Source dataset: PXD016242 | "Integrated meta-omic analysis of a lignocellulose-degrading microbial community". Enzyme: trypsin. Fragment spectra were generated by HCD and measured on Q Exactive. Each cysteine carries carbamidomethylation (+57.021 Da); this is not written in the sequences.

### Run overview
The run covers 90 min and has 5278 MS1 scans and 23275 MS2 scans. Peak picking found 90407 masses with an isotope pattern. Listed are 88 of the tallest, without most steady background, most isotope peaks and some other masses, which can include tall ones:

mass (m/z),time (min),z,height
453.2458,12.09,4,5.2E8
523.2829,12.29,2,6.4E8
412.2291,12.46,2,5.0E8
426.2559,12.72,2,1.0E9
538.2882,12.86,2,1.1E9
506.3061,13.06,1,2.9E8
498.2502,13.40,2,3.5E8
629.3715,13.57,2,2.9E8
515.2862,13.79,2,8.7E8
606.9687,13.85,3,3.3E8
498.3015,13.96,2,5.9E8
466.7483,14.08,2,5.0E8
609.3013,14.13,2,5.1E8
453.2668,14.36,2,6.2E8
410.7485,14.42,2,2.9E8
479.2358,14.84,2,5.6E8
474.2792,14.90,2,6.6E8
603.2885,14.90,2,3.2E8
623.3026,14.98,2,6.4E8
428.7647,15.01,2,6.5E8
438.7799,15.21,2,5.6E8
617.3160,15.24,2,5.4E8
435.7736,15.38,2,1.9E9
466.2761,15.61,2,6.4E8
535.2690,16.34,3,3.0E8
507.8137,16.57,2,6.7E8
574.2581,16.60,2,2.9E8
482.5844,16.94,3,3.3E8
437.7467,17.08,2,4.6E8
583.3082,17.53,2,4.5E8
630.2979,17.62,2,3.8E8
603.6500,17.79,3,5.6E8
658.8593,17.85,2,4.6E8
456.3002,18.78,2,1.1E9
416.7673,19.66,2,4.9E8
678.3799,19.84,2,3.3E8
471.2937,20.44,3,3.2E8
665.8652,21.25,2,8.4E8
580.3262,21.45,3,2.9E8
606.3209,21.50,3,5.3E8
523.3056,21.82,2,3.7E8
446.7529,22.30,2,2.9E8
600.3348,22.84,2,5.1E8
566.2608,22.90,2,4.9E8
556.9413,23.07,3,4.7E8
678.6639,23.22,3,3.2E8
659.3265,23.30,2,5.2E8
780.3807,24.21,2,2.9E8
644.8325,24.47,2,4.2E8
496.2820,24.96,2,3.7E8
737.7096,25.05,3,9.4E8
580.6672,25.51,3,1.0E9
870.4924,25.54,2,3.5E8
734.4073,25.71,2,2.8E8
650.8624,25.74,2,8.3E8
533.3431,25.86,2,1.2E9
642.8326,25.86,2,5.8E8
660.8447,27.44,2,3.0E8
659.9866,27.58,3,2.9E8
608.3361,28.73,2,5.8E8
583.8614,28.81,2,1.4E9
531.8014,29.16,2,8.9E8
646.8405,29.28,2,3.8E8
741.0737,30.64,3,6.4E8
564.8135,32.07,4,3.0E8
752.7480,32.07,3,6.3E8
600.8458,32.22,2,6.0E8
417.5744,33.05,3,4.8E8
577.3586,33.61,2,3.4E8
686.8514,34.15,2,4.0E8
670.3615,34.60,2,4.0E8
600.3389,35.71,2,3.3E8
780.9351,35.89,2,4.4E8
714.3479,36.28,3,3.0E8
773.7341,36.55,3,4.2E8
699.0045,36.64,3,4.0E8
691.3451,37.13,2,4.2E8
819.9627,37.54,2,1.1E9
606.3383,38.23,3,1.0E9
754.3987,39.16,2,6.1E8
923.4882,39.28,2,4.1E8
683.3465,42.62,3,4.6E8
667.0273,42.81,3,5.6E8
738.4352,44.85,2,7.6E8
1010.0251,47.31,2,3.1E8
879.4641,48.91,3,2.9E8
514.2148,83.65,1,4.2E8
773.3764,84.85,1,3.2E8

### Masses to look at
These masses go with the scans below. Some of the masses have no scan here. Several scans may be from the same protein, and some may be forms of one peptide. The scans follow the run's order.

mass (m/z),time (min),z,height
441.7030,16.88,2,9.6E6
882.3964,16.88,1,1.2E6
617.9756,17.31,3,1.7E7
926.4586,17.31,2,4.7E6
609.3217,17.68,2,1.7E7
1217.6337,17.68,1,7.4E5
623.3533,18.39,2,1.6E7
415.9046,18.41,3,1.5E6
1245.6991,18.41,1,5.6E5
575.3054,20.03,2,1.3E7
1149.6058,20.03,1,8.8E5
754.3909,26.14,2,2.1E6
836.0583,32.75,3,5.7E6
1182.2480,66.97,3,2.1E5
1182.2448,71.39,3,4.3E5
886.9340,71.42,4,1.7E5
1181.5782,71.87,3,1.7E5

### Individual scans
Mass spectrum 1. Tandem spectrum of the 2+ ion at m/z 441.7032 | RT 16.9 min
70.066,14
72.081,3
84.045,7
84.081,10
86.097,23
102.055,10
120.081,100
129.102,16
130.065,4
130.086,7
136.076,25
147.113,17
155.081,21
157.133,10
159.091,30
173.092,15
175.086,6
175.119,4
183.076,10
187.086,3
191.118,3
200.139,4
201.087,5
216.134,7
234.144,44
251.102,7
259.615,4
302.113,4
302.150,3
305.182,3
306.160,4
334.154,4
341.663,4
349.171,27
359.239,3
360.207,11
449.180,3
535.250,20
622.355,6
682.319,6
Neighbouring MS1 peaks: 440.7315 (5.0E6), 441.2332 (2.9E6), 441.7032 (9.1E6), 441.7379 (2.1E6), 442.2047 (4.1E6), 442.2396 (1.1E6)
Assignment: EAFWDSK, 0.99
Source protein: PpiC-type peptidyl-prolyl cis-trans isomerase (Cthe_2633, A3DIQ3, Acetivibrio thermocellus)
Ions assigned: immonium E-H2O at 84.05 | immonium K-NH3 at 84.08 | a1 at 102.06 | immonium F at 120.08 | y1-H2O at 129.10 | y1-NH3 at 130.09 | y1 at 147.11 | immonium W at 159.09 | a2 at 173.09 | b2-H2O at 183.08 | b2 at 201.09 | y2-H2O at 216.13 | y2 at 234.14 | y4-NH3 2+ at 259.62 | int WD at 302.11 | int FW-CO at 306.16 | int FW at 334.15 | y5 2+ at 341.66 | y3 at 349.17 | int FWD at 449.18 | y4 at 535.25 | y5 at 682.32

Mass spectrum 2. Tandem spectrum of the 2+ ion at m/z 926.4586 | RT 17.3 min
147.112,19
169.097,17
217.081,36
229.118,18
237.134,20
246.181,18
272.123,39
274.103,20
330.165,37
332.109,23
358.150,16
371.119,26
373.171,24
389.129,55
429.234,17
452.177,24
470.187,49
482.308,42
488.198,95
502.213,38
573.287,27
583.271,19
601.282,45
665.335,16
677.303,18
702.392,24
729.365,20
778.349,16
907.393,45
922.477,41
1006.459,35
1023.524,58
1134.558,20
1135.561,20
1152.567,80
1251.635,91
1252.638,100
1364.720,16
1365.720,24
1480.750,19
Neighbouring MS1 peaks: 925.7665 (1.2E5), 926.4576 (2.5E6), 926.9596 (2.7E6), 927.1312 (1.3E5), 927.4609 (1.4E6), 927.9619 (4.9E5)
Assignment: VGDTDIVETGYGYHVVK, 0.99
Source protein: PpiC-type peptidyl-prolyl cis-trans isomerase (Cthe_2633, A3DIQ3, Acetivibrio thermocellus)
Ions assigned: y1 at 147.11 | int DT at 217.08 | int DI at 229.12 | int HV at 237.13 | y2 at 246.18 | b3 at 272.12 | int GDT at 274.10 | int TDI at 330.17 | int DTD at 332.11 | int GYH at 358.15 | b4 at 373.17 | int GDTD at 389.13 | int TDIV at 429.23 | b5-H2O at 470.19 | y4 at 482.31 | b5 at 488.20 | a6 at 573.29 | b6-H2O at 583.27 | b6 at 601.28 | y6 at 702.39 | y8 at 922.48 | y9 at 1023.52 | y10-H2O at 1134.56 | y10-H2O M+1 at 1135.56 | y10 at 1152.57 | y11 at 1251.64 | y11 M+1 at 1252.64 | y12 at 1364.72 | y12 M+1 at 1365.72

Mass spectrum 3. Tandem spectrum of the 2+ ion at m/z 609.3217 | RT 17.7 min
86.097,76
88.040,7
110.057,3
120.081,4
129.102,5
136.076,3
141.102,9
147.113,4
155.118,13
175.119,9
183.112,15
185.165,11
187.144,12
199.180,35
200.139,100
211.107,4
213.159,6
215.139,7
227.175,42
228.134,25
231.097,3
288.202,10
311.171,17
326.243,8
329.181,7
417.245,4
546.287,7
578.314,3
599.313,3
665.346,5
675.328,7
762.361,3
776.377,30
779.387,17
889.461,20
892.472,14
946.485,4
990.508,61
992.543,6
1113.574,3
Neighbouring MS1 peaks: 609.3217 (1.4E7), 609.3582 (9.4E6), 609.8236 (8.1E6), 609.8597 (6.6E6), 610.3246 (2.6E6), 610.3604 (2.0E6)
Assignment: NITITEEELR, 0.99
Source protein: PpiC-type peptidyl-prolyl cis-trans isomerase (Cthe_2633, A3DIQ3, Acetivibrio thermocellus)
Ions assigned: immonium L/I at 86.10 | y1 at 175.12 | int IT-CO at 187.14 | a2 at 200.14 | b2-NH3 at 211.11 | int IT at 215.14 | b2 at 228.13 | int TE at 231.10 | y2 at 288.20 | b3-H2O at 311.17 | b3 at 329.18 | y3 at 417.25 | y4 at 546.29 | y5 at 675.33 | y6 at 776.38 | y7 at 889.46 | y8 at 990.51
Likely interfering peptide: ILVINSGSSSLK, 2+, precursor 609.36. Ions: y1 at 147.11 | b2 at 227.18 | b3 at 326.24 | y6 at 578.31 | y7 at 665.35 | y8 at 779.39 | y9 at 892.47

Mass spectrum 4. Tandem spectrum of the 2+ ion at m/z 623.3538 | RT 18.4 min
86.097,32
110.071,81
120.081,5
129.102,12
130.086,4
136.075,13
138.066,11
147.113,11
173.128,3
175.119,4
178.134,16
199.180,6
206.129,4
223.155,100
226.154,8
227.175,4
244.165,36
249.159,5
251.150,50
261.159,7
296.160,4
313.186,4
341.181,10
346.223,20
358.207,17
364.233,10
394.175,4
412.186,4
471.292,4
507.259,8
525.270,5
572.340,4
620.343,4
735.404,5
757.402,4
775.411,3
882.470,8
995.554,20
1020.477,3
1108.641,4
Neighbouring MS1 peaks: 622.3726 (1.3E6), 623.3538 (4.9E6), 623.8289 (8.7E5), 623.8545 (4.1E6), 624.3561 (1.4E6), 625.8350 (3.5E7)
Assignment: HIIFYTINPK, 0.99
Source protein: PpiC-type peptidyl-prolyl cis-trans isomerase (Cthe_2633, A3DIQ3, Acetivibrio thermocellus)
Ions assigned: immonium L/I at 86.10 | immonium H at 110.07 | immonium F at 120.08 | y1-H2O at 129.10 | y1-NH3 at 130.09 | immonium Y at 136.08 | y1 at 147.11 | int II-CO at 199.18 | a2 at 223.16 | y2-H2O at 226.15 | int II at 227.18 | y2 at 244.17 | b2 at 251.15 | int IF at 261.16 | y3-NH3 at 341.18 | b3-H2O at 346.22 | y3 at 358.21 | b3 at 364.23 | int FYT-H2O at 394.18 | int FYT at 412.19 | y4 at 471.29 | int IFYT at 525.27 | y5 at 572.34 | y6 at 735.40 | b6-H2O at 757.40 | b6 at 775.41 | y7 at 882.47 | y8 at 995.55 | y9 at 1108.64

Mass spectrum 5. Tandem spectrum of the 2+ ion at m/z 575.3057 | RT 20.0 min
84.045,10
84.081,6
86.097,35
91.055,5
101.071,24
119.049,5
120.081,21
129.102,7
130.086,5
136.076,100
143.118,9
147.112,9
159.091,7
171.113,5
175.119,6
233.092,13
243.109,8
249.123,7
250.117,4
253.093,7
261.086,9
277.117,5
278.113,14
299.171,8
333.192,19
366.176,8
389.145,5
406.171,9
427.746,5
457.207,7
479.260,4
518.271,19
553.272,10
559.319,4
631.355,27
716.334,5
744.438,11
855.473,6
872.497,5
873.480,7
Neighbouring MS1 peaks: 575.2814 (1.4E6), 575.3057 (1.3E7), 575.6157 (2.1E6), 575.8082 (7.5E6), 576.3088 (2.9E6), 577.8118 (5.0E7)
Assignment: YNQILGQWK, 0.99
Source protein: PpiC-type peptidyl-prolyl cis-trans isomerase (Cthe_2633, A3DIQ3, Acetivibrio thermocellus)
Ions assigned: immonium Q-NH3 at 84.05 | immonium K-NH3 at 84.08 | immonium L/I at 86.10 | immonium Q at 101.07 | y1-H2O at 129.10 | y1-NH3 at 130.09 | immonium Y at 136.08 | int LG-CO at 143.12 | y1 at 147.11 | immonium W at 159.09 | int LG at 171.11 | int NQ at 243.11 | a2 at 250.12 | b2-NH3 at 261.09 | b2 at 278.11 | int LGQ at 299.17 | y2 at 333.19 | b3-NH3 at 389.15 | b3 at 406.17 | y4 at 518.27 | y5 at 631.36 | y6 at 744.44 | y7-NH3 at 855.47 | y7 at 872.50
Likely interfering peptide: DHIIVSDDLYGGTYR, 3+, precursor 575.28. Ions: y1 at 175.12 | b2 at 253.09 | b3 at 366.18 | b4 at 479.26 | y5 at 553.27 | y6 at 716.33

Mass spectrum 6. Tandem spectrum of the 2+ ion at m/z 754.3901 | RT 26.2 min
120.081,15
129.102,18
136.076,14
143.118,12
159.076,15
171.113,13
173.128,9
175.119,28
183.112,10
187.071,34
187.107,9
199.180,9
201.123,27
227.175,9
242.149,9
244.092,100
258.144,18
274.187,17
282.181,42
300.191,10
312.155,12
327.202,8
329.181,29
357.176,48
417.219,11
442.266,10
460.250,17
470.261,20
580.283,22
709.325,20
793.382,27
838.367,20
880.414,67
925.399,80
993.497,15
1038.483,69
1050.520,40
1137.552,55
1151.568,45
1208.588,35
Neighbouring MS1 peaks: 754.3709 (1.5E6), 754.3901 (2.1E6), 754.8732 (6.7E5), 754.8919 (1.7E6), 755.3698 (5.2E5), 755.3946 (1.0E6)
Assignment: LSVASGISGFEGEVR, 0.99
Source protein: Endo-1,4-beta-glucanase (MTH_437, O26537, Methanothermobacter thermautotrophicus)
Ions assigned: immonium F at 120.08 | a2 at 173.13 | y1 at 175.12 | b2-H2O at 183.11 | b2 at 201.12 | int SVA at 258.14 | y2 at 274.19 | b3-H2O at 282.18 | b3 at 300.19 | int ASGI at 329.18 | y4 at 460.25 | y7 at 793.38 | y8 at 880.41 | y9 at 993.50 | y10 at 1050.52 | y11 at 1137.55 | y12 at 1208.59
Likely interfering peptide: DAGLLLSEEYGNAR, 2+, precursor 754.37. Ions: b2 at 187.07 | b3 at 244.09 | b4 at 357.18 | y4 at 417.22 | b5 at 470.26 | y5 at 580.28 | y6 at 709.33 | y7 at 838.37 | y8 at 925.40 | y9 at 1038.48 | y10 at 1151.57

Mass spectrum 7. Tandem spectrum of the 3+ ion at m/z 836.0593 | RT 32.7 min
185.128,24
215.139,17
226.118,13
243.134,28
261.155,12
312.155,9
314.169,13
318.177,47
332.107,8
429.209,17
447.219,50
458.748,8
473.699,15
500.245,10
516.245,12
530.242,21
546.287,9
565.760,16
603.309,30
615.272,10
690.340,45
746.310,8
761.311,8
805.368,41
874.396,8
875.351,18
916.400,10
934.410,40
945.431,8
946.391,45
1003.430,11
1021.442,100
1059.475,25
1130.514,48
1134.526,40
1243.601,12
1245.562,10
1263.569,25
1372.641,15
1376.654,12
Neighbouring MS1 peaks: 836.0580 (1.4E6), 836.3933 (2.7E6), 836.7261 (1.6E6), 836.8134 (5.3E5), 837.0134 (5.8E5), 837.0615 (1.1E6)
Assignment: ANKGEDMEALALELSEDSGVEGNK, 0.99
Source protein: PpiC-type peptidyl-prolyl cis-trans isomerase (Cthe_2633, A3DIQ3, Acetivibrio thermocellus)
Ions assigned: int AL at 185.13 | int LE-CO at 215.14 | int LE at 243.13 | y2 at 261.16 | int EAL at 314.17 | y3 at 318.18 | int SED at 332.11 | y4-H2O at 429.21 | y4 at 447.22 | b9 2+ at 473.70 | b5 at 500.25 | b10 2+ at 530.24 | y5 at 546.29 | b11 2+ at 565.76 | y6 at 603.31 | b6 at 615.27 | y7 at 690.34 | b7 at 746.31 | y8 at 805.37 | b8 at 875.35 | y9-H2O at 916.40 | y9 at 934.41 | b9 at 946.39 | y10-H2O at 1003.43 | y10 at 1021.44 | b10 at 1059.48 | b11 at 1130.51 | y11 at 1134.53 | b12 at 1243.60 | y12-H2O at 1245.56 | y12 at 1263.57 | b13 at 1372.64 | y13 at 1376.65

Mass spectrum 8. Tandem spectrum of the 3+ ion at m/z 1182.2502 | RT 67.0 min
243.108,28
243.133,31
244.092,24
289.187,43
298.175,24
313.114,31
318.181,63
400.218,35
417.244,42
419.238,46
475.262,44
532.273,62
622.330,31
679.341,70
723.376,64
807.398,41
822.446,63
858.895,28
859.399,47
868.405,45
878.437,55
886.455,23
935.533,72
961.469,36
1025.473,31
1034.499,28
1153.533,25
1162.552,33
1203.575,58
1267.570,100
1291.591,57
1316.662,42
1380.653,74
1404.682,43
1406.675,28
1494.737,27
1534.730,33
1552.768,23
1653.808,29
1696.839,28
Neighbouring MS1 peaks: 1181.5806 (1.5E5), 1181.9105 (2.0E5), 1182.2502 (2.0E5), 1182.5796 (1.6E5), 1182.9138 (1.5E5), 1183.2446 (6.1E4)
Assignment: GLFLNDKDMQEIENSITTLLNQM[+15.9949]AQFDQAAK with an M+2 precursor, 0.90; or GLFLNDKDMQEIEN[+0.9840]SITTLLNQM[+15.9949]AQFDQAAK with an M+1 precursor, 0.05
Source protein: PpiC-type peptidyl-prolyl cis-trans isomerase (Cthe_2633, A3DIQ3, Acetivibrio thermocellus)
Ions assigned, assuming the first: int NQ at 243.11 | int EI at 243.13 | int EN at 244.09 | y3 at 289.19 | b3 at 318.18 | y4-NH3 at 400.22 | y4 at 417.24 | y5 at 532.27 | y6 at 679.34 | y7 at 807.40 | b15-H2O 2+ at 858.90 | b15-H2O 2+ M+1 at 859.40 | y8 at 878.44 | y9-CH4SO at 961.47 | y9 at 1025.47 | b9 at 1034.50 | y10 at 1153.53 | b10 at 1162.55 | y11-CH4SO at 1203.58 | y11 at 1267.57 | b11 at 1291.59 | y12-CH4SO at 1316.66 | y12 at 1380.65 | b12 at 1404.68

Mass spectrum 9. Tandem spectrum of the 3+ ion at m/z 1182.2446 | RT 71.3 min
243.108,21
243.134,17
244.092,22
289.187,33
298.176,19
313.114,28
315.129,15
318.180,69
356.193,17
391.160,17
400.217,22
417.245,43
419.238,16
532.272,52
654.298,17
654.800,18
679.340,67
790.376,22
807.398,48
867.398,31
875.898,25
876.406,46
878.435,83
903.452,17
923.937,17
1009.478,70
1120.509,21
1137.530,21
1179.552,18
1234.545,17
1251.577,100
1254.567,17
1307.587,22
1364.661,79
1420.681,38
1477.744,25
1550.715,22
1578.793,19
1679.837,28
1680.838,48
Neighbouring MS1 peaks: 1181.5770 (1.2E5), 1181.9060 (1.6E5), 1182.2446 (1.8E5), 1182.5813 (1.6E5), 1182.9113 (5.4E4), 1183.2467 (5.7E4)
Assignment: GLFLNDKDM[+15.9949]QEIENSITTLLNQMAQFDQAAK with an M+2 precursor, 0.98
Source protein: PpiC-type peptidyl-prolyl cis-trans isomerase (Cthe_2633, A3DIQ3, Acetivibrio thermocellus)
Ions assigned: int NQ at 243.11 | int EI at 243.13 | int EN at 244.09 | y3 at 289.19 | int DQA at 315.13 | b3 at 318.18 | int LNQ at 356.19 | int QFD at 391.16 | y4-NH3 at 400.22 | y4 at 417.25 | y5 at 532.27 | b11 2+ at 654.30 | b11 2+ M+1 at 654.80 | y6 at 679.34 | y7-NH3 at 790.38 | y7 at 807.40 | b15 2+ at 875.90 | b15 2+ M+1 at 876.41 | y8 at 878.44 | b8 at 903.45 | b16-NH3 2+ at 923.94 | y9 at 1009.48 | y10-NH3 at 1120.51 | y10 at 1137.53 | y11-NH3 at 1234.55 | y11 at 1251.58 | b11 at 1307.59 | y12 at 1364.66 | b12 at 1420.68 | y13 at 1477.74 | y14 at 1578.79 | y15 at 1679.84 | y15 M+1 at 1680.84

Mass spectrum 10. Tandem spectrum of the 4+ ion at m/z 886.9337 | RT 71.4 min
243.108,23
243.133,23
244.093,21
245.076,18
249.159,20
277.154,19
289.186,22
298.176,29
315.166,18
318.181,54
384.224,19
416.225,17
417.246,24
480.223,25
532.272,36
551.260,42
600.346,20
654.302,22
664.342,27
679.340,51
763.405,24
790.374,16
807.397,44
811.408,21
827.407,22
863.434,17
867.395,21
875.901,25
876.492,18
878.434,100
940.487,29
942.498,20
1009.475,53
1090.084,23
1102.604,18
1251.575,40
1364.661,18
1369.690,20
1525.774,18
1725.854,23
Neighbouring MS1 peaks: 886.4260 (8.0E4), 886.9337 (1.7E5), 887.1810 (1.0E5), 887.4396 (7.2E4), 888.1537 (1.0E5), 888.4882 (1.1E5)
Assignment: GLFLNDKDM[+15.9949]QEIENSITTLLNQMAQFDQAAK with an M+2 precursor, 0.85; or none of these, 0.15
Source protein: PpiC-type peptidyl-prolyl cis-trans isomerase (Cthe_2633, A3DIQ3, Acetivibrio thermocellus)
Ions assigned: int NQ at 243.11 | int EI at 243.13 | int EN at 244.09 | y3 at 289.19 | int NSI at 315.17 | b3 at 318.18 | y4 at 417.25 | y5 at 532.27 | b11 2+ at 654.30 | y6 at 679.34 | y7-NH3 at 790.37 | y7 at 807.40 | b15 2+ at 875.90 | y8 at 878.43 | y17 2+ at 940.49 | y9 at 1009.48 | y11 at 1251.58 | y12 at 1364.66

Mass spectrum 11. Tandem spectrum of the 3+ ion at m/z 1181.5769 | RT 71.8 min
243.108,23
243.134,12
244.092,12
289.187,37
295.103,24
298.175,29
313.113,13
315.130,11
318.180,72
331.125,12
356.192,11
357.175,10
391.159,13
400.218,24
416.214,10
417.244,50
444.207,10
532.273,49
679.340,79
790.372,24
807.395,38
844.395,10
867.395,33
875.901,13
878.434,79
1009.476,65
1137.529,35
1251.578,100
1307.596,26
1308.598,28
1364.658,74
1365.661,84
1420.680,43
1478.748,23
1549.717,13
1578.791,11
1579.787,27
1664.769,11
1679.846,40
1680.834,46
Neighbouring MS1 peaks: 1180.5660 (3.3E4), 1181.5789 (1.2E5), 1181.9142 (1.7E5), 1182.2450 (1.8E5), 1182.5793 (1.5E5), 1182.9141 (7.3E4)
Assignment: GLFLNDKDM[+15.9949]QEIENSITTLLNQMAQFDQAAK, 0.99
Source protein: PpiC-type peptidyl-prolyl cis-trans isomerase (Cthe_2633, A3DIQ3, Acetivibrio thermocellus)
Ions assigned: int NQ at 243.11 | int EI at 243.13 | int EN at 244.09 | y3 at 289.19 | int ENS-H2O at 313.11 | int DQA at 315.13 | b3 at 318.18 | int ENS at 331.13 | int LNQ at 356.19 | int IEN at 357.18 | int QFD at 391.16 | y4-NH3 at 400.22 | int NSIT at 416.21 | y4 at 417.24 | int IENS at 444.21 | y5 at 532.27 | y6 at 679.34 | y7-NH3 at 790.37 | y7 at 807.40 | b15 2+ at 875.90 | y8 at 878.43 | y9 at 1009.48 | y10 at 1137.53 | y11 at 1251.58 | b11 at 1307.60 | b11 M+1 at 1308.60 | y12 at 1364.66 | y12 M+1 at 1365.66 | b12 at 1420.68 | b13 at 1549.72 | y14 at 1578.79 | y15 at 1679.85

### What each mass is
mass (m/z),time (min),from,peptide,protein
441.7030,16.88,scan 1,EAFWDSK,PpiC-type peptidyl-prolyl cis-trans isomerase (A3DIQ3)
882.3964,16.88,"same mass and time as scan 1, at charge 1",EAFWDSK,PpiC-type peptidyl-prolyl cis-trans isomerase (A3DIQ3)
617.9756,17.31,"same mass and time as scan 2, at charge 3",VGDTDIVETGYGYHVVK,PpiC-type peptidyl-prolyl cis-trans isomerase (A3DIQ3)
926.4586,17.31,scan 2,VGDTDIVETGYGYHVVK,PpiC-type peptidyl-prolyl cis-trans isomerase (A3DIQ3)
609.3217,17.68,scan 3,NITITEEELR,PpiC-type peptidyl-prolyl cis-trans isomerase (A3DIQ3)
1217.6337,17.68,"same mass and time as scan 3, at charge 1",NITITEEELR,PpiC-type peptidyl-prolyl cis-trans isomerase (A3DIQ3)
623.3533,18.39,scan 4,HIIFYTINPK,PpiC-type peptidyl-prolyl cis-trans isomerase (A3DIQ3)
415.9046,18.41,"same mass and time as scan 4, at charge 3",HIIFYTINPK,PpiC-type peptidyl-prolyl cis-trans isomerase (A3DIQ3)
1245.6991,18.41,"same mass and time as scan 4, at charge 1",HIIFYTINPK,PpiC-type peptidyl-prolyl cis-trans isomerase (A3DIQ3)
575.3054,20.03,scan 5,YNQILGQWK,PpiC-type peptidyl-prolyl cis-trans isomerase (A3DIQ3)
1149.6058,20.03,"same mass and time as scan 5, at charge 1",YNQILGQWK,PpiC-type peptidyl-prolyl cis-trans isomerase (A3DIQ3)
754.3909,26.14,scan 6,LSVASGISGFEGEVR,"Endo-1,4-beta-glucanase (O26537)"
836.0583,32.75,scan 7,ANKGEDMEALALELSEDSGVEGNK,PpiC-type peptidyl-prolyl cis-trans isomerase (A3DIQ3)
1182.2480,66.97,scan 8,GLFLNDKDMQEIENSITTLLNQM[+15.9949]AQFDQAAK with an M+2 precursor,PpiC-type peptidyl-prolyl cis-trans isomerase (A3DIQ3)
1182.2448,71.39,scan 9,GLFLNDKDM[+15.9949]QEIENSITTLLNQMAQFDQAAK with an M+2 precursor,PpiC-type peptidyl-prolyl cis-trans isomerase (A3DIQ3)
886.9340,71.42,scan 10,GLFLNDKDM[+15.9949]QEIENSITTLLNQMAQFDQAAK with an M+2 precursor,PpiC-type peptidyl-prolyl cis-trans isomerase (A3DIQ3)
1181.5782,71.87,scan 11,GLFLNDKDM[+15.9949]QEIENSITTLLNQMAQFDQAAK,PpiC-type peptidyl-prolyl cis-trans isomerase (A3DIQ3)

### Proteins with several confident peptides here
- Scans 1, 2, 3, 4, 5, 7, 8, 9, 10 and 11: 7 peptides of PpiC-type peptidyl-prolyl cis-trans isomerase (Cthe_2633, A3DIQ3, Acetivibrio thermocellus). These scans cover residues 77-83, 115-145, 189-198, 215-224, 248-271, 298-314 and 337-345 of its 364 residues.